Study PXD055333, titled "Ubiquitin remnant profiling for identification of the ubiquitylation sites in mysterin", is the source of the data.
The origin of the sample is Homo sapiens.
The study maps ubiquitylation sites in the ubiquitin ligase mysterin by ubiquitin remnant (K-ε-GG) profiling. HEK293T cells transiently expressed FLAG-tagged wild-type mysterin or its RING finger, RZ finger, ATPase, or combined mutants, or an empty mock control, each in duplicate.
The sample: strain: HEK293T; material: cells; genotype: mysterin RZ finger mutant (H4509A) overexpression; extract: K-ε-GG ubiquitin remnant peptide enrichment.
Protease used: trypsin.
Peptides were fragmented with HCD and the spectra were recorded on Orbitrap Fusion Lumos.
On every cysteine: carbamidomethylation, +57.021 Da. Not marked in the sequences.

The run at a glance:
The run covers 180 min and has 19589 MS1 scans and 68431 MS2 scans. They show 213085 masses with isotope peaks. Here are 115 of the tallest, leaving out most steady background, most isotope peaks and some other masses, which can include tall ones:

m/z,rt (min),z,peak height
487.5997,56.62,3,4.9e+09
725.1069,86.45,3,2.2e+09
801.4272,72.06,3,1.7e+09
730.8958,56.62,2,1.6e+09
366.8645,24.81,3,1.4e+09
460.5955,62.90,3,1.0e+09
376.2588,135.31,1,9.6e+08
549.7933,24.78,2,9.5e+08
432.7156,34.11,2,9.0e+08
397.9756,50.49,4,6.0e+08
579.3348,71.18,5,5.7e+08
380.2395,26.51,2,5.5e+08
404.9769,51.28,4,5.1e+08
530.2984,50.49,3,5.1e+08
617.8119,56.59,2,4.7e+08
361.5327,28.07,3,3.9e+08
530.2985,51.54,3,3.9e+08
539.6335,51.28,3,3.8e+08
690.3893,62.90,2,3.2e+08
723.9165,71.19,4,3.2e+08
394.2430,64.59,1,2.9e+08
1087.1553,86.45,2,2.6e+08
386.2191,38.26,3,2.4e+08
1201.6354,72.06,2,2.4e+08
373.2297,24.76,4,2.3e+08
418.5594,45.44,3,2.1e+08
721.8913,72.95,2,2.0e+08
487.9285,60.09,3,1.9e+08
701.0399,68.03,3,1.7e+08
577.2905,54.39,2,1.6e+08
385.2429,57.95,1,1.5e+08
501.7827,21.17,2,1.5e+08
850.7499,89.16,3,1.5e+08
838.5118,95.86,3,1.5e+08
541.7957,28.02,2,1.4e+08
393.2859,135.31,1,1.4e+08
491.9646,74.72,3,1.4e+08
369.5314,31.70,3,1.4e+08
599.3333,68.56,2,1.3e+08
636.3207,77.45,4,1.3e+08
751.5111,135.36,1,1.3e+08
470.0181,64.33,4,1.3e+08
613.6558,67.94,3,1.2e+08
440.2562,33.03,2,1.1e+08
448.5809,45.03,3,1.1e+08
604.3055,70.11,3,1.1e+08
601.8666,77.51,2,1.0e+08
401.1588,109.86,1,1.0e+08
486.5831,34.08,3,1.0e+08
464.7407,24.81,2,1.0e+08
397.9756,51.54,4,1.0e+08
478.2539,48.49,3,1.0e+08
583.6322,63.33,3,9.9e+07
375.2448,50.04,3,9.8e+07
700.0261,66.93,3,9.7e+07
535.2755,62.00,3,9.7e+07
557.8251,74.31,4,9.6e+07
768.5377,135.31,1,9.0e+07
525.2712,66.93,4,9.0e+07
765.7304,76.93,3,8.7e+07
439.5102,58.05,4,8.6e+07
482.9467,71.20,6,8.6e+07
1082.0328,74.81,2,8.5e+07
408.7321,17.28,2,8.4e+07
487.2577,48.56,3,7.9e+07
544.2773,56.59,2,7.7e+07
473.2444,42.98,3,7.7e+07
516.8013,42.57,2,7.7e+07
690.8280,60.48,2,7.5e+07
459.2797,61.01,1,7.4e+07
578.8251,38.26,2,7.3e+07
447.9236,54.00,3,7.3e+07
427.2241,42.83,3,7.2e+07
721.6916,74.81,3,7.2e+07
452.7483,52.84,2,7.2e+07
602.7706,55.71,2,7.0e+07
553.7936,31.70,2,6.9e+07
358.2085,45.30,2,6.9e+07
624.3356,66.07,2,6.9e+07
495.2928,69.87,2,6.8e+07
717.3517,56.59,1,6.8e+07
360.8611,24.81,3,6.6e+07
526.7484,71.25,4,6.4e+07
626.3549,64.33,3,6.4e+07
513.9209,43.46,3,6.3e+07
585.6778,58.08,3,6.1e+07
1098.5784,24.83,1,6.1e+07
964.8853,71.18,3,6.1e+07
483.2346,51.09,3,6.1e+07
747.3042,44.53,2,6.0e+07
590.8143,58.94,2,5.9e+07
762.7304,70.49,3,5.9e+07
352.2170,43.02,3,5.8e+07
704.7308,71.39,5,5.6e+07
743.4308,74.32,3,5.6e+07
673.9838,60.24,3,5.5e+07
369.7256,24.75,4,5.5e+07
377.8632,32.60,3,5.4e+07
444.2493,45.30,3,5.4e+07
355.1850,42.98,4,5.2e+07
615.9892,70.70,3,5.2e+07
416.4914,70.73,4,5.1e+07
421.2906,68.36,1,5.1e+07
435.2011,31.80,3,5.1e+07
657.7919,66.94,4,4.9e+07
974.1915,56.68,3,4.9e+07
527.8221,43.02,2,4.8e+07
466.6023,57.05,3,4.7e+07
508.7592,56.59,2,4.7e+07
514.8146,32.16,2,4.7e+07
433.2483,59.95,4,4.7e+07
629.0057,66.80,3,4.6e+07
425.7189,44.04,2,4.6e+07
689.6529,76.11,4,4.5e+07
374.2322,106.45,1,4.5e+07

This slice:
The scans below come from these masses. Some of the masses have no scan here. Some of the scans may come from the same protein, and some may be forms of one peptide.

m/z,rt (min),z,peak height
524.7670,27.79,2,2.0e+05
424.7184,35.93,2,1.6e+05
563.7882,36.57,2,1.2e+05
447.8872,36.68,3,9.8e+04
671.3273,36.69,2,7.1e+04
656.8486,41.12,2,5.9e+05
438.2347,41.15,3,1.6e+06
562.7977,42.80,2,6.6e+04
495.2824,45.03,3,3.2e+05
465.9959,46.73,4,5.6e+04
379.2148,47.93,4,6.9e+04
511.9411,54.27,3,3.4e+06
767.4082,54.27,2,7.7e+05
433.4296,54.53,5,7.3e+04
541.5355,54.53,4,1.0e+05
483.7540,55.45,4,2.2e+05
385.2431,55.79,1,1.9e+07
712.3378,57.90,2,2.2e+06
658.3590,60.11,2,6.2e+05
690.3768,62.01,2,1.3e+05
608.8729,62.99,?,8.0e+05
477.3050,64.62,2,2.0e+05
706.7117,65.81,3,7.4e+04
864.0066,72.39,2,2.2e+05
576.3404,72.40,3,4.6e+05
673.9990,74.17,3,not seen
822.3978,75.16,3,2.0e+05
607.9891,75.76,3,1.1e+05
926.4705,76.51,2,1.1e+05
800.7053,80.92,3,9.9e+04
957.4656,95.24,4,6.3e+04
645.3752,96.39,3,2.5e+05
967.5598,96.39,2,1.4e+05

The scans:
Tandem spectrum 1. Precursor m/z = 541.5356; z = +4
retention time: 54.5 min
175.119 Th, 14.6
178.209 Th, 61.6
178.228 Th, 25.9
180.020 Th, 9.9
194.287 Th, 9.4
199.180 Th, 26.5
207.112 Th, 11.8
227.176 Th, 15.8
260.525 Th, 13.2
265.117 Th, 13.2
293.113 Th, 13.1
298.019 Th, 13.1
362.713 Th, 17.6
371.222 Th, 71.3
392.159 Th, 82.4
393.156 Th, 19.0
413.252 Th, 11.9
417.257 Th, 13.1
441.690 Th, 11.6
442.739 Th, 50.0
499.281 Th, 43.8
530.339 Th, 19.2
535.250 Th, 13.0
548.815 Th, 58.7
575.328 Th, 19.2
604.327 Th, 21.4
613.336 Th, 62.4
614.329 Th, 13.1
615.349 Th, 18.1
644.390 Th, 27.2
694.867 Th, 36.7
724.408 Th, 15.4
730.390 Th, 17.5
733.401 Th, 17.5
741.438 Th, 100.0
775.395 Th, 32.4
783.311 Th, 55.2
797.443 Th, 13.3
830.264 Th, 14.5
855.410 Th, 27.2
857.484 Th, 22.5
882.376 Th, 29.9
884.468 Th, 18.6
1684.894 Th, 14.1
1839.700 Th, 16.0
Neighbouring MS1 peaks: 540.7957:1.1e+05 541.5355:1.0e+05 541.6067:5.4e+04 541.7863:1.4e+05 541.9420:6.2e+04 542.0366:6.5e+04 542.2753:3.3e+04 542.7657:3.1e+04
Assignment: FKEVAEAYEVLSDKHK[GG]R
Confidence in the match: 90%
Other possibilities: FKEVAEAYEVLSDK[GG]HKR, 10%
Peak labels (best match):
175.119 Th, 14.6 "y1"
178.209 Th, 61.6 "none"
178.228 Th, 25.9 "none"
180.020 Th, 9.9 "none"
194.287 Th, 9.4 "none"
199.180 Th, 26.5 "none"
207.112 Th, 11.8 "none"
227.176 Th, 15.8 "none"
260.525 Th, 13.2 "none"
265.117 Th, 13.2 "none"
293.113 Th, 13.1 "none"
298.019 Th, 13.1 "none"
362.713 Th, 17.6 "none"
371.222 Th, 71.3 "none"
392.159 Th, 82.4 "none"
393.156 Th, 19.0 "none"
413.252 Th, 11.9 "none"
417.257 Th, 13.1 "y2"
441.690 Th, 11.6 "none"
442.739 Th, 50.0 "y6++"
499.281 Th, 43.8 "y7++"
530.339 Th, 19.2 "none"
535.250 Th, 13.0 "none"
548.815 Th, 58.7 "y8++"
575.328 Th, 19.2 "none"
604.327 Th, 21.4 "y9-H2O++"
613.336 Th, 62.4 "y9++"
614.329 Th, 13.1 "none"
615.349 Th, 18.1 "none"
644.390 Th, 27.2 "none"
694.867 Th, 36.7 "y10++"
724.408 Th, 15.4 "none"
730.390 Th, 17.5 "y11++"
733.401 Th, 17.5 "none"
741.438 Th, 100.0 "none"
775.395 Th, 32.4 "b7"
783.311 Th, 55.2 "none"
797.443 Th, 13.3 "y5"
830.264 Th, 14.5 "none"
855.410 Th, 27.2 "none"
857.484 Th, 22.5 "none"
882.376 Th, 29.9 "none"
884.468 Th, 18.6 "y6"
1684.894 Th, 14.1 "none"
1839.700 Th, 16.0 "none"

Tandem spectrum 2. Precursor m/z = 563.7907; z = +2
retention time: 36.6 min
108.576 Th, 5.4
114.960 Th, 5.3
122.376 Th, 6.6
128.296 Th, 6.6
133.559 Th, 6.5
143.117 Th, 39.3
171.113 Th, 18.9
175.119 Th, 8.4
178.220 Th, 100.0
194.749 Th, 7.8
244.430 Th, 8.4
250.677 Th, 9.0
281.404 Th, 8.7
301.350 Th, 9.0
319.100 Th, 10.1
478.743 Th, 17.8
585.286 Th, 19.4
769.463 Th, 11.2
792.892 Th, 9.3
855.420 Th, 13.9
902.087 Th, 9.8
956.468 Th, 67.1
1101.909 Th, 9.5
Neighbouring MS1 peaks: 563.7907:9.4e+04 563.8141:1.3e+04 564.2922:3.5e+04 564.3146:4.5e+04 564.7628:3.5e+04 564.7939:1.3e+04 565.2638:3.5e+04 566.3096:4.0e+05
Assignment: no peptide assigned

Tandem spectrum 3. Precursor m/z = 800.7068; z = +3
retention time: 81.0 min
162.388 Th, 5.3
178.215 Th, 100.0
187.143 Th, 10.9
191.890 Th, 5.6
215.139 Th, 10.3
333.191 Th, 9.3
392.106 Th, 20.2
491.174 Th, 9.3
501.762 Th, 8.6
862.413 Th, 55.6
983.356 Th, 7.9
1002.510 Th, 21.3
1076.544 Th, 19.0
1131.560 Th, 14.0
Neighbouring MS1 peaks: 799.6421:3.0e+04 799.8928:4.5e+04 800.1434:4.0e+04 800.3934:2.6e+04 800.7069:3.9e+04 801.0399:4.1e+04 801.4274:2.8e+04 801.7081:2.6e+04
Assignment: CCAVYEEAVK[GG]TLPTEAMWK
Confidence in the match: 90%
Peak labels:
162.388 Th, 5.3 "none"
178.215 Th, 100.0 "none"
187.143 Th, 10.9 "int(TL-CO)"
191.890 Th, 5.6 "none"
215.139 Th, 10.3 "int(TL)"
333.191 Th, 9.3 "y2"
392.106 Th, 20.2 "b3"
491.174 Th, 9.3 "b4"
501.762 Th, 8.6 "none"
862.413 Th, 55.6 "y7"
983.356 Th, 7.9 "b8"
1002.510 Th, 21.3 "none"
1076.544 Th, 19.0 "y9"
1131.560 Th, 14.0 "none"

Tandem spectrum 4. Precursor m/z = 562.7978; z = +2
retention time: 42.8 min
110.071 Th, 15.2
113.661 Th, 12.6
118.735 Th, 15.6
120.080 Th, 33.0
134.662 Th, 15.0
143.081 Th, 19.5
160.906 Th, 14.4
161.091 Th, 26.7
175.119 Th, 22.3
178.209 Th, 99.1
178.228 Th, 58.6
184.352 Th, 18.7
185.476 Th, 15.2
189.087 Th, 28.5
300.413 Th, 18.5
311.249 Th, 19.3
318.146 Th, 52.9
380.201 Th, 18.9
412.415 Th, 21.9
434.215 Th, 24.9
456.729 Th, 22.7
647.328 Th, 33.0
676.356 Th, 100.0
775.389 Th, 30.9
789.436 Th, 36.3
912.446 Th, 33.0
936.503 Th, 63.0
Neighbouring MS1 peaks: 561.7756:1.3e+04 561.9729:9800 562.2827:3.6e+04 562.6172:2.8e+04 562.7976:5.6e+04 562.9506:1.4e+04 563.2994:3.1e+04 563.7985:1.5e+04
Assignment: STFIK[GG]QMR
Confidence in the match: 75%
Other possibilities: STFLK[GG]QMR, 25%
Peak labels (best match):
110.071 Th, 15.2 "none"
113.661 Th, 12.6 "none"
118.735 Th, 15.6 "none"
120.080 Th, 33.0 "imm(F)"
134.662 Th, 15.0 "none"
143.081 Th, 19.5 "none"
160.906 Th, 14.4 "none"
161.091 Th, 26.7 "a2"
175.119 Th, 22.3 "y1"
178.209 Th, 99.1 "none"
178.228 Th, 58.6 "none"
184.352 Th, 18.7 "none"
185.476 Th, 15.2 "none"
189.087 Th, 28.5 "b2"
300.413 Th, 18.5 "none"
311.249 Th, 19.3 "none"
318.146 Th, 52.9 "b3-H2O"
380.201 Th, 18.9 "none"
412.415 Th, 21.9 "none"
434.215 Th, 24.9 "y3"
456.729 Th, 22.7 "none"
647.328 Th, 33.0 "none"
676.356 Th, 100.0 "y4"
775.389 Th, 30.9 "none"
789.436 Th, 36.3 "y5"
912.446 Th, 33.0 "none"
936.503 Th, 63.0 "y6"

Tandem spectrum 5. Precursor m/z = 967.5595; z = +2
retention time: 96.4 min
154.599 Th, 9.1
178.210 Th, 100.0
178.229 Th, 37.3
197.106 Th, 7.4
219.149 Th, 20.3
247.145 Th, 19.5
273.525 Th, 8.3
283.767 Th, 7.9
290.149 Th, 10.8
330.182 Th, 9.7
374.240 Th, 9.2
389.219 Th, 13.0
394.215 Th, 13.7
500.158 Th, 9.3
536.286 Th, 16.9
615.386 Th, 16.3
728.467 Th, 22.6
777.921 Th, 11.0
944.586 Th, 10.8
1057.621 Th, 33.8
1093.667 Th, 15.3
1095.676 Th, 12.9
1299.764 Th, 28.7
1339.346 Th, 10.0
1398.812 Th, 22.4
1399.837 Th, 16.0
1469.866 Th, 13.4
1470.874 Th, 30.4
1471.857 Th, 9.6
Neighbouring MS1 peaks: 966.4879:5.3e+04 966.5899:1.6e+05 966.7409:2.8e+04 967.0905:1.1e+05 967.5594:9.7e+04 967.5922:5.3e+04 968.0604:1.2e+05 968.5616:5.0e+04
Assignment: FVFAAVK[GG]DTILQLNLK
Confidence in the match: 99%
Peak labels:
154.599 Th, 9.1 "none"
178.210 Th, 100.0 "none"
178.229 Th, 37.3 "none"
197.106 Th, 7.4 "none"
219.149 Th, 20.3 "a2"
247.145 Th, 19.5 "b2"
273.525 Th, 8.3 "none"
283.767 Th, 7.9 "none"
290.149 Th, 10.8 "int(FAA)"
330.182 Th, 9.7 "none"
374.240 Th, 9.2 "y3"
389.219 Th, 13.0 "int(VFAA)"
394.215 Th, 13.7 "b3"
500.158 Th, 9.3 "none"
536.286 Th, 16.9 "b5"
615.386 Th, 16.3 "y5"
728.467 Th, 22.6 "y6"
777.921 Th, 11.0 "none"
944.586 Th, 10.8 "none"
1057.621 Th, 33.8 "y9"
1093.667 Th, 15.3 "none"
1095.676 Th, 12.9 "none"
1299.764 Th, 28.7 "y10"
1339.346 Th, 10.0 "none"
1398.812 Th, 22.4 "y11"
1399.837 Th, 16.0 "none"
1469.866 Th, 13.4 "y12"
1470.874 Th, 30.4 "none"
1471.857 Th, 9.6 "none"

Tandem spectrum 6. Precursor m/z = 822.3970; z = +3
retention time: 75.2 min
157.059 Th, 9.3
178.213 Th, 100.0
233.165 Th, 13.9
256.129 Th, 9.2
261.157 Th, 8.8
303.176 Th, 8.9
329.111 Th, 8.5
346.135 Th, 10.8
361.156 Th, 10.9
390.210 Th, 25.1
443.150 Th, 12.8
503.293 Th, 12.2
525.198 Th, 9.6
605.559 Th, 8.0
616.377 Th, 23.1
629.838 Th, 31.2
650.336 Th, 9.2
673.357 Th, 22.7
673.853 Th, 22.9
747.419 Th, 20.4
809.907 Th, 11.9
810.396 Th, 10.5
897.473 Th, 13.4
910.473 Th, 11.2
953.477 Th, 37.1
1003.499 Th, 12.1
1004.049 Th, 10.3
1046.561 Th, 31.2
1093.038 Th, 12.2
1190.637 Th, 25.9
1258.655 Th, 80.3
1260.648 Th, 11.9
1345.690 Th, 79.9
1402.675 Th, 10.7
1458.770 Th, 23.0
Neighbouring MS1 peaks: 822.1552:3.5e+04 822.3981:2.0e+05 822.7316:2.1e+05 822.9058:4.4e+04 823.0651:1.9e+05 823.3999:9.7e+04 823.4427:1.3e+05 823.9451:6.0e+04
Assignment: GDNSSVSSLCISPDGK[GG]MLLSAGR
Confidence in the match: 99%
Peak labels:
157.059 Th, 9.3 "none"
178.213 Th, 100.0 "none"
233.165 Th, 13.9 "none"
256.129 Th, 9.2 "none"
261.157 Th, 8.8 "none"
303.176 Th, 8.9 "y3"
329.111 Th, 8.5 "none"
346.135 Th, 10.8 "none"
361.156 Th, 10.9 "int(SLC)"
390.210 Th, 25.1 "y4"
443.150 Th, 12.8 "b5-H2O"
503.293 Th, 12.2 "y5"
525.198 Th, 9.6 "none"
605.559 Th, 8.0 "none"
616.377 Th, 23.1 "y6"
629.838 Th, 31.2 "y11++"
650.336 Th, 9.2 "none"
673.357 Th, 22.7 "y12++"
673.853 Th, 22.9 "y12++ M+1"
747.419 Th, 20.4 "y7"
809.907 Th, 11.9 "y14++"
810.396 Th, 10.5 "none"
897.473 Th, 13.4 "none"
910.473 Th, 11.2 "none"
953.477 Th, 37.1 "y17++"
1003.499 Th, 12.1 "none"
1004.049 Th, 10.3 "none"
1046.561 Th, 31.2 "none"
1093.038 Th, 12.2 "none"
1190.637 Th, 25.9 "none"
1258.655 Th, 80.3 "y11"
1260.648 Th, 11.9 "none"
1345.690 Th, 79.9 "y12"
1402.675 Th, 10.7 "none"
1458.770 Th, 23.0 "y13"

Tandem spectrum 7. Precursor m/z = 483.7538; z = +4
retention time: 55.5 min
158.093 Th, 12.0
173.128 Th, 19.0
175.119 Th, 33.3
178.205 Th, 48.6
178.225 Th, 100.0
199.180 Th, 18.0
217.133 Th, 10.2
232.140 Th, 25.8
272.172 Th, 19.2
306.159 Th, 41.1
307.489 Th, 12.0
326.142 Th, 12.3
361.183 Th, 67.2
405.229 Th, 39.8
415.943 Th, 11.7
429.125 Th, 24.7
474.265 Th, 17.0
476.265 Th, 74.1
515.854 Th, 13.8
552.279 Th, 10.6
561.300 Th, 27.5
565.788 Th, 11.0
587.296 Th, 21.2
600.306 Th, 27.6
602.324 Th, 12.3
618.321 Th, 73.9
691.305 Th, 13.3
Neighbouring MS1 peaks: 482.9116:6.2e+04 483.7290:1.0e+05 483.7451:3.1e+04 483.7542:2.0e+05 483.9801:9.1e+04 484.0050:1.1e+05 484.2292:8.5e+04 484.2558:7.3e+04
Assignment: DK[GG]QNKPTGFALGSIEGR
Confidence in the match: 45%
Other possibilities: DKQNK[GG]PTGFALGSIEGR, 40%
Peak labels (best match):
158.093 Th, 12.0 "y1-NH3"
173.128 Th, 19.0 "none"
175.119 Th, 33.3 "y1"
178.205 Th, 48.6 "none"
178.225 Th, 100.0 "none"
199.180 Th, 18.0 "none"
217.133 Th, 10.2 "none"
232.140 Th, 25.8 "y2"
272.172 Th, 19.2 "none"
306.159 Th, 41.1 "none"
307.489 Th, 12.0 "none"
326.142 Th, 12.3 "none"
361.183 Th, 67.2 "y3"
405.229 Th, 39.8 "none"
415.943 Th, 11.7 "none"
429.125 Th, 24.7 "none"
474.265 Th, 17.0 "y4"
476.265 Th, 74.1 "none"
515.854 Th, 13.8 "none"
552.279 Th, 10.6 "none"
561.300 Th, 27.5 "y5"
565.788 Th, 11.0 "b9++"
587.296 Th, 21.2 "none"
600.306 Th, 27.6 "y6-H2O"
602.324 Th, 12.3 "none"
618.321 Th, 73.9 "y6"
691.305 Th, 13.3 "none"

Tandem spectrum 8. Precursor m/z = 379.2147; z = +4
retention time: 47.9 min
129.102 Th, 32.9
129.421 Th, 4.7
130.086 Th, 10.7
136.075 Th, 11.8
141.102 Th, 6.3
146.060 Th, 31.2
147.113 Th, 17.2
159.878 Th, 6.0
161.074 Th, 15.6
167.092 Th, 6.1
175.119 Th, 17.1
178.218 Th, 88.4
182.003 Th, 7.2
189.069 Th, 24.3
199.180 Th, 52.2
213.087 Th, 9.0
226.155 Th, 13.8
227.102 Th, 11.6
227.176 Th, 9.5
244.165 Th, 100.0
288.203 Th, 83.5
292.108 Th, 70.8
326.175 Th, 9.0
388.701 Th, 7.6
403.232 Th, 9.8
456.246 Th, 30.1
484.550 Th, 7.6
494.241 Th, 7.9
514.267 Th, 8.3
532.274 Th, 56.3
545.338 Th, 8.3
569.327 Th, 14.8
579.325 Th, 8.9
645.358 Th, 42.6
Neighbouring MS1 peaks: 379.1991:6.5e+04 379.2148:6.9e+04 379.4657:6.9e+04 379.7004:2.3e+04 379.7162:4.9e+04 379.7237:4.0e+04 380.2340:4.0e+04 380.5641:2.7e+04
Assignment: no confident match

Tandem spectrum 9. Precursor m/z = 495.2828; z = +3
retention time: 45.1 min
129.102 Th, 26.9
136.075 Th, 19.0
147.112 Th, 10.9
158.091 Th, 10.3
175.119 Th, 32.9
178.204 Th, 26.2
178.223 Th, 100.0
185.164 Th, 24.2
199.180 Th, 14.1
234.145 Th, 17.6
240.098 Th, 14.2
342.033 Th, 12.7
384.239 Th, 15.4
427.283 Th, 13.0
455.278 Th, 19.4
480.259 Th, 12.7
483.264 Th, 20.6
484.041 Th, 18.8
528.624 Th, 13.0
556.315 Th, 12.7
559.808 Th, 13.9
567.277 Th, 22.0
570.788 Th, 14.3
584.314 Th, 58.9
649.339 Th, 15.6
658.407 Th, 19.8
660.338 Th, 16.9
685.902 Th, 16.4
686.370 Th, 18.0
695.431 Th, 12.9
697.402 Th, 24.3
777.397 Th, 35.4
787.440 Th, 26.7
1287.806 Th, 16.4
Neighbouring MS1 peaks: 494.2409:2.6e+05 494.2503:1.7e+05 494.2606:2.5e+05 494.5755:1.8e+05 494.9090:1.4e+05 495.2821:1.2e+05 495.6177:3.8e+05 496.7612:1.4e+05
Assignment: RINAEIEK[GG]QLR
Confidence in the match: 99%
Peak labels:
129.102 Th, 26.9 "none"
136.075 Th, 19.0 "none"
147.112 Th, 10.9 "none"
158.091 Th, 10.3 "y1-NH3"
175.119 Th, 32.9 "y1"
178.204 Th, 26.2 "none"
178.223 Th, 100.0 "none"
185.164 Th, 24.2 "none"
199.180 Th, 14.1 "none"
234.145 Th, 17.6 "none"
240.098 Th, 14.2 "none"
342.033 Th, 12.7 "none"
384.239 Th, 15.4 "b3"
427.283 Th, 13.0 "none"
455.278 Th, 19.4 "b4"
480.259 Th, 12.7 "none"
483.264 Th, 20.6 "none"
484.041 Th, 18.8 "none"
528.624 Th, 13.0 "none"
556.315 Th, 12.7 "none"
559.808 Th, 13.9 "none"
567.277 Th, 22.0 "b5-NH3"
570.788 Th, 14.3 "none"
584.314 Th, 58.9 "b5"
649.339 Th, 15.6 "none"
658.407 Th, 19.8 "y4"
660.338 Th, 16.9 "none"
685.902 Th, 16.4 "none"
686.370 Th, 18.0 "none"
695.431 Th, 12.9 "none"
697.402 Th, 24.3 "b6"
777.397 Th, 35.4 "none"
787.440 Th, 26.7 "y5"
1287.806 Th, 16.4 "none"

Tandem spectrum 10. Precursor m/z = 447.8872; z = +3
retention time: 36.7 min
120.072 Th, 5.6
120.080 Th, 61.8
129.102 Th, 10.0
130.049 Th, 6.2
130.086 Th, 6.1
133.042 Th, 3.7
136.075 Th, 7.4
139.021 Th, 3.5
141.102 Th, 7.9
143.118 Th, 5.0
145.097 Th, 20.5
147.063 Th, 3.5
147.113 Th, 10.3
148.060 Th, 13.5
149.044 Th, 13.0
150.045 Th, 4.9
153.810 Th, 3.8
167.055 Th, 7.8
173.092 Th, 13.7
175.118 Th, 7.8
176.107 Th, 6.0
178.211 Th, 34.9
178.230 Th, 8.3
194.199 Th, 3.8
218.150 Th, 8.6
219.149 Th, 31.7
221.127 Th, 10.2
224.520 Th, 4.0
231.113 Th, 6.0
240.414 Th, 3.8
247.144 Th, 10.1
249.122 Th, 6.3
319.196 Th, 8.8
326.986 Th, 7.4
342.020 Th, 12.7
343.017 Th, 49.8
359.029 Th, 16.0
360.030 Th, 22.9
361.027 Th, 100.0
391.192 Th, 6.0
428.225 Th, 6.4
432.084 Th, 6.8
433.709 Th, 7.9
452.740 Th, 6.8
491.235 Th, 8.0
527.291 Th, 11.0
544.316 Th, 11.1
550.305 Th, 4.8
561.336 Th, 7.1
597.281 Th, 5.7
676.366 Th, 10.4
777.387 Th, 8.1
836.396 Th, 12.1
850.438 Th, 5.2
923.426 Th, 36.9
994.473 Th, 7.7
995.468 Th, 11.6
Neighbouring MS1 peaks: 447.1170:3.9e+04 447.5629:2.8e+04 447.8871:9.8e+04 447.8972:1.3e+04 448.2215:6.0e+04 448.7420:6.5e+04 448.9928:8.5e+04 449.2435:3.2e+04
Assignment: VFTASCDK[GG]TAK
Confidence in the match: 99%
Peak labels:
120.072 Th, 5.6 "none"
120.080 Th, 61.8 "imm(F)"
129.102 Th, 10.0 "y1-H2O"
130.049 Th, 6.2 "none"
130.086 Th, 6.1 "y1-NH3"
133.042 Th, 3.7 "imm(C(cam))"
136.075 Th, 7.4 "none"
139.021 Th, 3.5 "none"
141.102 Th, 7.9 "none"
143.118 Th, 5.0 "none"
145.097 Th, 20.5 "none"
147.063 Th, 3.5 "none"
147.113 Th, 10.3 "y1"
148.060 Th, 13.5 "none"
149.044 Th, 13.0 "none"
150.045 Th, 4.9 "none"
153.810 Th, 3.8 "none"
167.055 Th, 7.8 "none"
173.092 Th, 13.7 "none"
175.118 Th, 7.8 "none"
176.107 Th, 6.0 "none"
178.211 Th, 34.9 "none"
178.230 Th, 8.3 "none"
194.199 Th, 3.8 "none"
218.150 Th, 8.6 "y2"
219.149 Th, 31.7 "a2"
221.127 Th, 10.2 "none"
224.520 Th, 4.0 "none"
231.113 Th, 6.0 "none"
240.414 Th, 3.8 "none"
247.144 Th, 10.1 "b2"
249.122 Th, 6.3 "none"
319.196 Th, 8.8 "y3"
326.986 Th, 7.4 "none"
342.020 Th, 12.7 "none"
343.017 Th, 49.8 "none"
359.029 Th, 16.0 "none"
360.030 Th, 22.9 "none"
361.027 Th, 100.0 "none"
391.192 Th, 6.0 "none"
428.225 Th, 6.4 "none"
432.084 Th, 6.8 "none"
433.709 Th, 7.9 "none"
452.740 Th, 6.8 "none"
491.235 Th, 8.0 "none"
527.291 Th, 11.0 "none"
544.316 Th, 11.1 "y4-NH3"
550.305 Th, 4.8 "none"
561.336 Th, 7.1 "y4"
597.281 Th, 5.7 "none"
676.366 Th, 10.4 "y5"
777.387 Th, 8.1 "none"
836.396 Th, 12.1 "y6"
850.438 Th, 5.2 "none"
923.426 Th, 36.9 "y7"
994.473 Th, 7.7 "y8"
995.468 Th, 11.6 "none"

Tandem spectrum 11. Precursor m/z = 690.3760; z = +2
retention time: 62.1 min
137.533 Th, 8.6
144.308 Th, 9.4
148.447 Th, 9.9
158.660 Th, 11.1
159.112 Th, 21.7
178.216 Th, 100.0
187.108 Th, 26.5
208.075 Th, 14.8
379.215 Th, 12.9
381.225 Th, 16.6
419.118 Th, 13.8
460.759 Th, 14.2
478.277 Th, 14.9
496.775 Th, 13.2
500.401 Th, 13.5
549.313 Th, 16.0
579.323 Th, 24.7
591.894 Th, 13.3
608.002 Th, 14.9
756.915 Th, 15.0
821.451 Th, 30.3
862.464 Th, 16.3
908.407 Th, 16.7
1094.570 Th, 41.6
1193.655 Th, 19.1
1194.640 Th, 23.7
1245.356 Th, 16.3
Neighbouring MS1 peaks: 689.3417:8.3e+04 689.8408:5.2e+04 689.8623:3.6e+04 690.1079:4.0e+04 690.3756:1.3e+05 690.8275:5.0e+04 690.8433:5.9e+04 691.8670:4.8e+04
Assignment: SVVSWK[GG]TGVFR
Confidence in the match: 99%
Peak labels:
137.533 Th, 8.6 "none"
144.308 Th, 9.4 "none"
148.447 Th, 9.9 "none"
158.660 Th, 11.1 "none"
159.112 Th, 21.7 "a2"
178.216 Th, 100.0 "none"
187.108 Th, 26.5 "b2"
208.075 Th, 14.8 "none"
379.215 Th, 12.9 "none"
381.225 Th, 16.6 "none"
419.118 Th, 13.8 "none"
460.759 Th, 14.2 "none"
478.277 Th, 14.9 "y4"
496.775 Th, 13.2 "none"
500.401 Th, 13.5 "none"
549.313 Th, 16.0 "none"
579.323 Th, 24.7 "y5"
591.894 Th, 13.3 "none"
608.002 Th, 14.9 "none"
756.915 Th, 15.0 "none"
821.451 Th, 30.3 "y6"
862.464 Th, 16.3 "none"
908.407 Th, 16.7 "none"
1094.570 Th, 41.6 "y8"
1193.655 Th, 19.1 "y9"
1194.640 Th, 23.7 "none"
1245.356 Th, 16.3 "none"

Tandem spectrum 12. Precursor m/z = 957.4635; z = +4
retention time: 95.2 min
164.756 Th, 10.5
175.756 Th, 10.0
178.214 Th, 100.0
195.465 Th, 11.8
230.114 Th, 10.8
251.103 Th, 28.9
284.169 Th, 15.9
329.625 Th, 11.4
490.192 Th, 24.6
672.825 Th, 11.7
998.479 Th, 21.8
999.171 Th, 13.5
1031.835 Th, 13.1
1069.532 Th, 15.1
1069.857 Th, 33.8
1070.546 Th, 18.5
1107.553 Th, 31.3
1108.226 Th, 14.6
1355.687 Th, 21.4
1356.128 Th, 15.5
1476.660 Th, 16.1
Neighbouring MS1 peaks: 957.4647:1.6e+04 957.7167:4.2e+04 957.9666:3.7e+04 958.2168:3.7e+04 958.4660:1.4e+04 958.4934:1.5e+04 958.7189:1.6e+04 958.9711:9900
Assignment: no confident match

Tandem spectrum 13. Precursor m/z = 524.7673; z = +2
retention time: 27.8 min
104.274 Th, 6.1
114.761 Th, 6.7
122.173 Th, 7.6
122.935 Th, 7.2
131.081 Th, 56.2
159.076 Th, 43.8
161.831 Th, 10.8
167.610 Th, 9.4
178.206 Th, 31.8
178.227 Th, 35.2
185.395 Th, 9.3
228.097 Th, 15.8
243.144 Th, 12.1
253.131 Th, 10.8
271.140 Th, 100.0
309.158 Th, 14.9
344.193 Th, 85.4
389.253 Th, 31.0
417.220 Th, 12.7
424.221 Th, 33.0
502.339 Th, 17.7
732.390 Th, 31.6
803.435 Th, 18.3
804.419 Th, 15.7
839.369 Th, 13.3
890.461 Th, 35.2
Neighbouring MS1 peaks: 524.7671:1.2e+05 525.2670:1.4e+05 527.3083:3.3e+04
Assignment: SASADDIK[GG]K
Confidence in the match: 65%
Other possibilities: SASADDIKK[GG], 35%
Peak labels (best match):
104.274 Th, 6.1 "none"
114.761 Th, 6.7 "none"
122.173 Th, 7.6 "none"
122.935 Th, 7.2 "none"
131.081 Th, 56.2 "a2"
159.076 Th, 43.8 "b2"
161.831 Th, 10.8 "none"
167.610 Th, 9.4 "none"
178.206 Th, 31.8 "none"
178.227 Th, 35.2 "none"
185.395 Th, 9.3 "none"
228.097 Th, 15.8 "b3-H2O"
243.144 Th, 12.1 "none"
253.131 Th, 10.8 "none"
271.140 Th, 100.0 "none"
309.158 Th, 14.9 "none"
344.193 Th, 85.4 "none"
389.253 Th, 31.0 "y2"
417.220 Th, 12.7 "none"
424.221 Th, 33.0 "none"
502.339 Th, 17.7 "y3"
732.390 Th, 31.6 "y5"
803.435 Th, 18.3 "y6"
804.419 Th, 15.7 "none"
839.369 Th, 13.3 "none"
890.461 Th, 35.2 "y7"

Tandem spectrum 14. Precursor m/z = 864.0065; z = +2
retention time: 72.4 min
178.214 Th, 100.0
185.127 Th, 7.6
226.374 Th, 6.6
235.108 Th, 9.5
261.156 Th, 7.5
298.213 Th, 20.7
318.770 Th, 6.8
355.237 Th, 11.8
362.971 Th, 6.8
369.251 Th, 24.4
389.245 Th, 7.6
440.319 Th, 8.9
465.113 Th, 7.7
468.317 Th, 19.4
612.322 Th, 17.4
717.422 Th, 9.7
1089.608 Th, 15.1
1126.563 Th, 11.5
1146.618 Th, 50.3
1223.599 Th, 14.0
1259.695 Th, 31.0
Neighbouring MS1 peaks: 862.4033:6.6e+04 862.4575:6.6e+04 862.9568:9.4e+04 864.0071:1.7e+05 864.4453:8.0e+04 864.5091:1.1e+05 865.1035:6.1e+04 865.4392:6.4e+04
Assignment: ALLAVIGADSVTLK[GG]NK
Confidence in the match: 98%
Peak labels:
178.214 Th, 100.0 "none"
185.127 Th, 7.6 "b2"
226.374 Th, 6.6 "none"
235.108 Th, 9.5 "none"
261.156 Th, 7.5 "y2"
298.213 Th, 20.7 "b3"
318.770 Th, 6.8 "none"
355.237 Th, 11.8 "none"
362.971 Th, 6.8 "none"
369.251 Th, 24.4 "b4"
389.245 Th, 7.6 "none"
440.319 Th, 8.9 "none"
465.113 Th, 7.7 "none"
468.317 Th, 19.4 "b5"
612.322 Th, 17.4 "none"
717.422 Th, 9.7 "y5"
1089.608 Th, 15.1 "y9"
1126.563 Th, 11.5 "none"
1146.618 Th, 50.3 "y10"
1223.599 Th, 14.0 "none"
1259.695 Th, 31.0 "y11"

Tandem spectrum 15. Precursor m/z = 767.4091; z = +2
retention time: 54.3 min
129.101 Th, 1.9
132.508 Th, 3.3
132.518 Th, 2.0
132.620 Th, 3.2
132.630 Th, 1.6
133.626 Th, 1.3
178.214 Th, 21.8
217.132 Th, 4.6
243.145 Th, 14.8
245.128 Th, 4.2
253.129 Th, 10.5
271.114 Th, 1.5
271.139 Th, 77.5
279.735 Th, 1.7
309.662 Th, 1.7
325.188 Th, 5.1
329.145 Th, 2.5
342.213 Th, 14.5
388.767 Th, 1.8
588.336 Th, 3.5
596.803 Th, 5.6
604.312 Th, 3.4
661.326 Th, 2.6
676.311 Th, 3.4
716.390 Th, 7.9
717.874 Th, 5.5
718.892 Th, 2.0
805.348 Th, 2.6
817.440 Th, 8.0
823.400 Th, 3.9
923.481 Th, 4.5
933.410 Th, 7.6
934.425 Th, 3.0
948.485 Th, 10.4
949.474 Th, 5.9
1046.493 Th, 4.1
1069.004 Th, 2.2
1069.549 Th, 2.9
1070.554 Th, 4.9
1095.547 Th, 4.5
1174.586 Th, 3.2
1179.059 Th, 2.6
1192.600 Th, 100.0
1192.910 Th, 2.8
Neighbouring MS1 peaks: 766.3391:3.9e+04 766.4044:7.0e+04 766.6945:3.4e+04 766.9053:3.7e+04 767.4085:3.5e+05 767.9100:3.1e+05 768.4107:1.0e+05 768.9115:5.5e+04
Assignment: VK[GG]PFMTGAAEQIK
Confidence in the match: 99%
Peak labels:
129.101 Th, 1.9 "y1-H2O"
132.508 Th, 3.3 "none"
132.518 Th, 2.0 "none"
132.620 Th, 3.2 "none"
132.630 Th, 1.6 "none"
133.626 Th, 1.3 "none"
178.214 Th, 21.8 "none"
217.132 Th, 4.6 "int(PF-CO)"
243.145 Th, 14.8 "none"
245.128 Th, 4.2 "int(PF)"
253.129 Th, 10.5 "none"
271.114 Th, 1.5 "none"
271.139 Th, 77.5 "none"
279.735 Th, 1.7 "none"
309.662 Th, 1.7 "none"
325.188 Th, 5.1 "b2-NH3"
329.145 Th, 2.5 "int(AEQ)"
342.213 Th, 14.5 "b2"
388.767 Th, 1.8 "none"
588.336 Th, 3.5 "y5"
596.803 Th, 5.6 "y11++"
604.312 Th, 3.4 "none"
661.326 Th, 2.6 "none"
676.311 Th, 3.4 "none"
716.390 Th, 7.9 "y7"
717.874 Th, 5.5 "y12++"
718.892 Th, 2.0 "none"
805.348 Th, 2.6 "none"
817.440 Th, 8.0 "y8"
823.400 Th, 3.9 "none"
923.481 Th, 4.5 "none"
933.410 Th, 7.6 "none"
934.425 Th, 3.0 "none"
948.485 Th, 10.4 "y9"
949.474 Th, 5.9 "none"
1046.493 Th, 4.1 "none"
1069.004 Th, 2.2 "none"
1069.549 Th, 2.9 "none"
1070.554 Th, 4.9 "none"
1095.547 Th, 4.5 "y10"
1174.586 Th, 3.2 "y11-H2O"
1179.059 Th, 2.6 "none"
1192.600 Th, 100.0 "y11"
1192.910 Th, 2.8 "none"

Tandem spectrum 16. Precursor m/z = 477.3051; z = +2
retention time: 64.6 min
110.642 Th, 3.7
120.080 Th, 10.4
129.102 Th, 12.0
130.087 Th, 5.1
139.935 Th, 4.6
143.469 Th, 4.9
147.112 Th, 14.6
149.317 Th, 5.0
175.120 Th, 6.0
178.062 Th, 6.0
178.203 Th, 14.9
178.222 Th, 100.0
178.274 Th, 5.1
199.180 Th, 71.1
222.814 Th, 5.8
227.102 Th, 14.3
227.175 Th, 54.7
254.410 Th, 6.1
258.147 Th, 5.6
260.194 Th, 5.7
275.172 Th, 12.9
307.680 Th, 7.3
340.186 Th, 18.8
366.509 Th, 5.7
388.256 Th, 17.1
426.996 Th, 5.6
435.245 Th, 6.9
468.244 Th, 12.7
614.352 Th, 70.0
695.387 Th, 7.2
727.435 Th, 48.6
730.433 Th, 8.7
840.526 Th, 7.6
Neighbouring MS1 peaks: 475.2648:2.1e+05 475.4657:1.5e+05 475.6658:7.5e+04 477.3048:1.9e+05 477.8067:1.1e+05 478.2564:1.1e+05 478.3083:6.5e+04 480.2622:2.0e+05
Assignment: IIIPEIQK
Confidence in the match: 95%
Peak labels:
110.642 Th, 3.7 "none"
120.080 Th, 10.4 "none"
129.102 Th, 12.0 "y1-H2O"
130.087 Th, 5.1 "y1-NH3"
139.935 Th, 4.6 "none"
143.469 Th, 4.9 "none"
147.112 Th, 14.6 "y1"
149.317 Th, 5.0 "none"
175.120 Th, 6.0 "none"
178.062 Th, 6.0 "none"
178.203 Th, 14.9 "none"
178.222 Th, 100.0 "none"
178.274 Th, 5.1 "none"
199.180 Th, 71.1 "a2"
222.814 Th, 5.8 "none"
227.102 Th, 14.3 "int(PE)"
227.175 Th, 54.7 "b2"
254.410 Th, 6.1 "none"
258.147 Th, 5.6 "y2-NH3"
260.194 Th, 5.7 "none"
275.172 Th, 12.9 "y2"
307.680 Th, 7.3 "y5++"
340.186 Th, 18.8 "int(IPE)"
366.509 Th, 5.7 "none"
388.256 Th, 17.1 "y3"
426.996 Th, 5.6 "none"
435.245 Th, 6.9 "none"
468.244 Th, 12.7 "int(PEIQ)"
614.352 Th, 70.0 "y5"
695.387 Th, 7.2 "none"
727.435 Th, 48.6 "y6"
730.433 Th, 8.7 "none"
840.526 Th, 7.6 "y7"

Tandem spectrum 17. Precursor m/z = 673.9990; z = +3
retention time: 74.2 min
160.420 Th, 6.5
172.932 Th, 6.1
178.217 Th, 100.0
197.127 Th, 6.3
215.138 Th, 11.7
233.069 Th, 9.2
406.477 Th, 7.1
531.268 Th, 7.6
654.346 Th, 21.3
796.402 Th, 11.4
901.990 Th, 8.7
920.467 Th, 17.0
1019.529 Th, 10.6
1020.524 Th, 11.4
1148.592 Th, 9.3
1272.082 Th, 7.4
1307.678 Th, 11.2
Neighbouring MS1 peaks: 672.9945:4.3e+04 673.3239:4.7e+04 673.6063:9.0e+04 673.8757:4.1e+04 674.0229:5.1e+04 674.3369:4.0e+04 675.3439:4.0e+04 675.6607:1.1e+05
Assignment: EIADGLCLEVEGK[GG]MVSR
Confidence in the match: 90%
Peak labels:
160.420 Th, 6.5 "none"
172.932 Th, 6.1 "none"
178.217 Th, 100.0 "none"
197.127 Th, 6.3 "none"
215.138 Th, 11.7 "a2"
233.069 Th, 9.2 "none"
406.477 Th, 7.1 "none"
531.268 Th, 7.6 "none"
654.346 Th, 21.3 "none"
796.402 Th, 11.4 "y13++"
901.990 Th, 8.7 "none"
920.467 Th, 17.0 "y7"
1019.529 Th, 10.6 "y8"
1020.524 Th, 11.4 "y8 M+1"
1148.592 Th, 9.3 "y9"
1272.082 Th, 7.4 "none"
1307.678 Th, 11.2 "none"

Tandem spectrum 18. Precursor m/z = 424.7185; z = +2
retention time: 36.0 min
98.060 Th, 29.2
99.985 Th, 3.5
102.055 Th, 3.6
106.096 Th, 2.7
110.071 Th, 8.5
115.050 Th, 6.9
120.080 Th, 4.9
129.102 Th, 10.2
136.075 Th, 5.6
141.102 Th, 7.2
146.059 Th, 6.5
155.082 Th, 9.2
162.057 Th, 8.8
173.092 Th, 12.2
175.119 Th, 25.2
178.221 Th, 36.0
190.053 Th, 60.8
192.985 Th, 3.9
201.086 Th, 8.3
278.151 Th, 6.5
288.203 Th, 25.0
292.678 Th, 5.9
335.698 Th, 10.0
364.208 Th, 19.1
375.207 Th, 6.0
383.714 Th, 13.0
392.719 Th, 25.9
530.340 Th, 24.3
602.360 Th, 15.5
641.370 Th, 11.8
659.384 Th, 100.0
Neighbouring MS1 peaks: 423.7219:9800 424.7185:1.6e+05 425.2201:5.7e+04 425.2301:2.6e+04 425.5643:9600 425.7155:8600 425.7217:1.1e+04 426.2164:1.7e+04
Assignment: [Acetyl]-M[Oxidation]GNSLLR
Confidence in the match: 55%
Peak labels:
98.060 Th, 29.2 "none"
99.985 Th, 3.5 "none"
102.055 Th, 3.6 "none"
106.096 Th, 2.7 "none"
110.071 Th, 8.5 "none"
115.050 Th, 6.9 "none"
120.080 Th, 4.9 "none"
129.102 Th, 10.2 "none"
136.075 Th, 5.6 "none"
141.102 Th, 7.2 "none"
146.059 Th, 6.5 "none"
155.082 Th, 9.2 "none"
162.057 Th, 8.8 "a1"
173.092 Th, 12.2 "none"
175.119 Th, 25.2 "y1"
178.221 Th, 36.0 "none"
190.053 Th, 60.8 "b1"
192.985 Th, 3.9 "none"
201.086 Th, 8.3 "none"
278.151 Th, 6.5 "none"
288.203 Th, 25.0 "y2"
292.678 Th, 5.9 "y5-H2O++"
335.698 Th, 10.0 "none"
364.208 Th, 19.1 "none"
375.207 Th, 6.0 "none"
383.714 Th, 13.0 "none"
392.719 Th, 25.9 "parent-CH4SO++"
530.340 Th, 24.3 "none"
602.360 Th, 15.5 "y5"
641.370 Th, 11.8 "y6-H2O"
659.384 Th, 100.0 "y6"

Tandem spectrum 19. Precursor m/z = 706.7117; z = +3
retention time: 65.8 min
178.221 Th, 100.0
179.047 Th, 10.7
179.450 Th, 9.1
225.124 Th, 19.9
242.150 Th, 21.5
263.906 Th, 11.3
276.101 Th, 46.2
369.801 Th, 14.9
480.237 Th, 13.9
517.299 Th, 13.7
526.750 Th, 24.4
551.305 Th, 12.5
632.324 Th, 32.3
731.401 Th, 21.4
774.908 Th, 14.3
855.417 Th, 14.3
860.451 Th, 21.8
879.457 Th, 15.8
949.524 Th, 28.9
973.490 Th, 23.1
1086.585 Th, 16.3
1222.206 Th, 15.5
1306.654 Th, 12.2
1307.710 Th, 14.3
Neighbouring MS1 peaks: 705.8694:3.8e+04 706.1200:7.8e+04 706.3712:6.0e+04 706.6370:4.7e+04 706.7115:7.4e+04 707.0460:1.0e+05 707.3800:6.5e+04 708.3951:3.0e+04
Assignment: LQTQVK[GG]GYLNQVDLQEK
Confidence in the match: 99%
Peak labels:
178.221 Th, 100.0 "none"
179.047 Th, 10.7 "none"
179.450 Th, 9.1 "none"
225.124 Th, 19.9 "b2-NH3"
242.150 Th, 21.5 "b2"
263.906 Th, 11.3 "none"
276.101 Th, 46.2 "none"
369.801 Th, 14.9 "none"
480.237 Th, 13.9 "none"
517.299 Th, 13.7 "y4"
526.750 Th, 24.4 "none"
551.305 Th, 12.5 "none"
632.324 Th, 32.3 "y5"
731.401 Th, 21.4 "y6"
774.908 Th, 14.3 "y12++"
855.417 Th, 14.3 "none"
860.451 Th, 21.8 "none"
879.457 Th, 15.8 "y14-H2O++"
949.524 Th, 28.9 "none"
973.490 Th, 23.1 "y8"
1086.585 Th, 16.3 "y9"
1222.206 Th, 15.5 "none"
1306.654 Th, 12.2 "y11"
1307.710 Th, 14.3 "none"

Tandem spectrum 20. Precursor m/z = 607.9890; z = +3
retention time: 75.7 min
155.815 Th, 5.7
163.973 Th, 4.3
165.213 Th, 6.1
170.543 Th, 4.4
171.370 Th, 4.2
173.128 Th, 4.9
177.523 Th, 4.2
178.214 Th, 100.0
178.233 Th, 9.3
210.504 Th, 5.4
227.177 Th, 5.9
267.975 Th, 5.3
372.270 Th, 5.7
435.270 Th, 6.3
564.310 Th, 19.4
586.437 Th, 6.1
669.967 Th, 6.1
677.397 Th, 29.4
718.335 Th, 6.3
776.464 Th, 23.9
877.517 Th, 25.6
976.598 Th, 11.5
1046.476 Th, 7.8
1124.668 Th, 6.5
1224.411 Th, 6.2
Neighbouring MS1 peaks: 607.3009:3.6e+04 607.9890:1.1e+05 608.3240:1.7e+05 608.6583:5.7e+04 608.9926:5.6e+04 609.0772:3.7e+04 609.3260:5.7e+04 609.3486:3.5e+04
Assignment: MSQEK[GG]QVTVLELFR
Confidence in the match: 90%
Peak labels:
155.815 Th, 5.7 "none"
163.973 Th, 4.3 "none"
165.213 Th, 6.1 "none"
170.543 Th, 4.4 "none"
171.370 Th, 4.2 "none"
173.128 Th, 4.9 "none"
177.523 Th, 4.2 "none"
178.214 Th, 100.0 "none"
178.233 Th, 9.3 "none"
210.504 Th, 5.4 "none"
227.177 Th, 5.9 "none"
267.975 Th, 5.3 "none"
372.270 Th, 5.7 "none"
435.270 Th, 6.3 "y3"
564.310 Th, 19.4 "y4"
586.437 Th, 6.1 "none"
669.967 Th, 6.1 "none"
677.397 Th, 29.4 "y5"
718.335 Th, 6.3 "none"
776.464 Th, 23.9 "y6"
877.517 Th, 25.6 "y7"
976.598 Th, 11.5 "y8"
1046.476 Th, 7.8 "b8"
1124.668 Th, 6.5 "none"
1224.411 Th, 6.2 "none"

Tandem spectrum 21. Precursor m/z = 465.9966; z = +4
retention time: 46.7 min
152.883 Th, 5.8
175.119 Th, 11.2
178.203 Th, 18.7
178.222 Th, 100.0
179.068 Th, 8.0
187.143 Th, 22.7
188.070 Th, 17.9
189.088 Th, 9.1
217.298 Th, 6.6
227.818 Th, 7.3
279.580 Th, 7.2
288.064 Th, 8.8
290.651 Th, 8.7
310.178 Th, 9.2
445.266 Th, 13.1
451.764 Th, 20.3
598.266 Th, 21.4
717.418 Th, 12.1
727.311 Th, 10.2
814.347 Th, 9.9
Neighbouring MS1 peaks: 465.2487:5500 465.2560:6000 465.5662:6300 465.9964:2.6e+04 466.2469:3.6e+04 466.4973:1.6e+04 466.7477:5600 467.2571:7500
Assignment: K[GG]AHELKLLSECQYK
Confidence in the match: 45%
Other possibilities: KAHELK[GG]LLSECQYK, 40%
Peak labels (best match):
152.883 Th, 5.8 "none"
175.119 Th, 11.2 "none"
178.203 Th, 18.7 "none"
178.222 Th, 100.0 "none"
179.068 Th, 8.0 "none"
187.143 Th, 22.7 "none"
188.070 Th, 17.9 "none"
189.088 Th, 9.1 "none"
217.298 Th, 6.6 "none"
227.818 Th, 7.3 "none"
279.580 Th, 7.2 "none"
288.064 Th, 8.8 "none"
290.651 Th, 8.7 "b4++"
310.178 Th, 9.2 "y2"
445.266 Th, 13.1 "none"
451.764 Th, 20.3 "none"
598.266 Th, 21.4 "y4"
717.418 Th, 12.1 "none"
727.311 Th, 10.2 "y5"
814.347 Th, 9.9 "y6"

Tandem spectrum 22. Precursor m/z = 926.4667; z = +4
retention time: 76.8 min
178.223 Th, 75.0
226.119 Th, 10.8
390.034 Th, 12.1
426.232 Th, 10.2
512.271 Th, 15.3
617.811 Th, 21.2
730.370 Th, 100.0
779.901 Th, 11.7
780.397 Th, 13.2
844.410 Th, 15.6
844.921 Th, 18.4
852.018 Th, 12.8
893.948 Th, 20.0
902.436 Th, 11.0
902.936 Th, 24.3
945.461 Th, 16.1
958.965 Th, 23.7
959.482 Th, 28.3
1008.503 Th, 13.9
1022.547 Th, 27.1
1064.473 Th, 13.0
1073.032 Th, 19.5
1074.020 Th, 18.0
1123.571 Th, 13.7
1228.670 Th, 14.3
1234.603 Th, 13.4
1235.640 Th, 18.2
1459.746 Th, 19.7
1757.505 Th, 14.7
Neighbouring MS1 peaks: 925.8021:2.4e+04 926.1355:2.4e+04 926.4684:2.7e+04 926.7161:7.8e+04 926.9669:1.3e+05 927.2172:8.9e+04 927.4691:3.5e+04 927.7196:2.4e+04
Assignment: RPPLK[GG]EFFVDDSEEIVEVPQPDPNQPKPEGR
Confidence in the match: 90%
Peak labels:
178.223 Th, 75.0 "none"
226.119 Th, 10.8 "int(PQ)"
390.034 Th, 12.1 "none"
426.232 Th, 10.2 "none"
512.271 Th, 15.3 "none"
617.811 Th, 21.2 "y11++"
730.370 Th, 100.0 "y13++"
779.901 Th, 11.7 "y14++"
780.397 Th, 13.2 "y14++ M+1"
844.410 Th, 15.6 "y15++"
844.921 Th, 18.4 "none"
852.018 Th, 12.8 "none"
893.948 Th, 20.0 "y16++"
902.436 Th, 11.0 "b14++"
902.936 Th, 24.3 "none"
945.461 Th, 16.1 "none"
958.965 Th, 23.7 "b15++"
959.482 Th, 28.3 "none"
1008.503 Th, 13.9 "b16++"
1022.547 Th, 27.1 "y9"
1064.473 Th, 13.0 "none"
1073.032 Th, 19.5 "b17++"
1074.020 Th, 18.0 "none"
1123.571 Th, 13.7 "none"
1228.670 Th, 14.3 "b9"
1234.603 Th, 13.4 "y11"
1235.640 Th, 18.2 "none"
1459.746 Th, 19.7 "y13"
1757.505 Th, 14.7 "none"

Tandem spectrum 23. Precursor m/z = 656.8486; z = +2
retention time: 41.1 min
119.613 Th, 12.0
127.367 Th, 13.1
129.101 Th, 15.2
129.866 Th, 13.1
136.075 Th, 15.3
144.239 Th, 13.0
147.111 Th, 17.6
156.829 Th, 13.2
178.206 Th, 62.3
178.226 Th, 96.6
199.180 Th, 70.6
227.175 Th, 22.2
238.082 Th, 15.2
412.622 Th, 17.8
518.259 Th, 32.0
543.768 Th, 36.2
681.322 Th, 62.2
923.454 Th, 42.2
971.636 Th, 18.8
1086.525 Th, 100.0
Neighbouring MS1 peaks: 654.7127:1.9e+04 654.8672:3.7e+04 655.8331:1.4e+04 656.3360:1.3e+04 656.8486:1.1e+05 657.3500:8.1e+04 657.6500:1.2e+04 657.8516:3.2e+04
Assignment: ILYK[GG]YEQNK
Confidence in the match: 99%
Peak labels:
119.613 Th, 12.0 "none"
127.367 Th, 13.1 "none"
129.101 Th, 15.2 "none"
129.866 Th, 13.1 "none"
136.075 Th, 15.3 "imm(Y)"
144.239 Th, 13.0 "none"
147.111 Th, 17.6 "y1"
156.829 Th, 13.2 "none"
178.206 Th, 62.3 "none"
178.226 Th, 96.6 "none"
199.180 Th, 70.6 "a2"
227.175 Th, 22.2 "b2"
238.082 Th, 15.2 "none"
412.622 Th, 17.8 "none"
518.259 Th, 32.0 "y4"
543.768 Th, 36.2 "y7++"
681.322 Th, 62.2 "y5"
923.454 Th, 42.2 "y6"
971.636 Th, 18.8 "none"
1086.525 Th, 100.0 "y7"

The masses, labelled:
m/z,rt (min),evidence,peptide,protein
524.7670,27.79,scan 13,SASADDIK[GG]K (site uncertain),DNAJB2
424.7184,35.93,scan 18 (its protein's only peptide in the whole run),[Acetyl]-M[Oxidation]GNSLLR (uncertain),"GCSAM, if the peptide is right (rests on one peptide)"
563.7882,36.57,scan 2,not assigned,-
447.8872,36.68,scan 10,VFTASCDK[GG]TAK,RAE1
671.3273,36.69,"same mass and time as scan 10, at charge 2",VFTASCDK[GG]TAK,RAE1
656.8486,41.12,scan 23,ILYK[GG]YEQNK,GNA11
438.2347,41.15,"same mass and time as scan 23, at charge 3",ILYK[GG]YEQNK,GNA11
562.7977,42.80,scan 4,STFIK[GG]QMR (I or L uncertain),GNA11 (or a close relative)
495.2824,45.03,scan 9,RINAEIEK[GG]QLR,GNA11
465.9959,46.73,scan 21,K[GG]AHELKLLSECQYK (site uncertain),UTP6
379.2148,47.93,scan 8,not assigned,-
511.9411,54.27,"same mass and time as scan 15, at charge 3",VK[GG]PFMTGAAEQIK,TPT1 (or a close relative)
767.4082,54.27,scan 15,VK[GG]PFMTGAAEQIK,TPT1 (or a close relative)
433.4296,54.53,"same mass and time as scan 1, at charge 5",FKEVAEAYEVLSDKHK[GG]R (site uncertain),DNAJB2
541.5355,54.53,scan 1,FKEVAEAYEVLSDKHK[GG]R (site uncertain),DNAJB2
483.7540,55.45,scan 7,DK[GG]QNKPTGFALGSIEGR (site uncertain),RAE1
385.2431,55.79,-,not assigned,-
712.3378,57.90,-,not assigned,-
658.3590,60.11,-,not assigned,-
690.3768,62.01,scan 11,SVVSWK[GG]TGVFR,APOBEC3C
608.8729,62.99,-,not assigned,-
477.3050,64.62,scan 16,IIIPEIQK,CSE1L
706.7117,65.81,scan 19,LQTQVK[GG]GYLNQVDLQEK,TTC12
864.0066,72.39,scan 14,ALLAVIGADSVTLK[GG]NK,UTP6
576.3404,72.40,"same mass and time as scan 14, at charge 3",ALLAVIGADSVTLK[GG]NK,UTP6
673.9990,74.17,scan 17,EIADGLCLEVEGK[GG]MVSR,TPT1
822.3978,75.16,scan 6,GDNSSVSSLCISPDGK[GG]MLLSAGR,WDR43
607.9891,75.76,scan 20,MSQEK[GG]QVTVLELFR,SLC2A3 (or a close relative)
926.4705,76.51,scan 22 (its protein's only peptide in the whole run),RPPLK[GG]EFFVDDSEEIVEVPQPDPNQPKPEGR,DIP2B (rests on one peptide)
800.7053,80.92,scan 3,CCAVYEEAVK[GG]TLPTEAMWK,UTP6
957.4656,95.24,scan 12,not assigned,-
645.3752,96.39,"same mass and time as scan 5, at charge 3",FVFAAVK[GG]DTILQLNLK,GNA11 (or a close relative)
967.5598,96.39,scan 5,FVFAAVK[GG]DTILQLNLK,GNA11 (or a close relative)

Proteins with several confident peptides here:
- Scans 1 and 13: 2 peptides of DnaJ homolog subfamily B member 2 (DNAJB2, P25686). These scans cover residues 13-21 and 46-62 of its 324 residues.
- Scans 3, 14 and 21: 3 peptides of U3 small nucleolar RNA-associated protein 6 homolog (UTP6, Q9NYH9). These scans cover residues 309-327, 360-373 and 464-479 of its 597 residues.
- Scans 4, 5, 9 and 23: 4 peptides of Guanine nucleotide-binding protein subunit alpha-11 (GNA11, P29992). These scans cover residues 20-30, 53-60, 99-107 and 339-354 of its 359 residues. 2 of the peptides could also come from a close relative.
- Scans 7 and 10: 2 peptides of mRNA export factor RAE1 (RAE1, P78406). These scans cover residues 101-111 and 223-239 of its 368 residues.
- Scans 15 and 17: 2 peptides of Translationally-controlled tumor protein (TPT1, P13693). These scans cover residues 22-38 and 111-123 of its 172 residues. 1 of the peptides could also come from a close relative.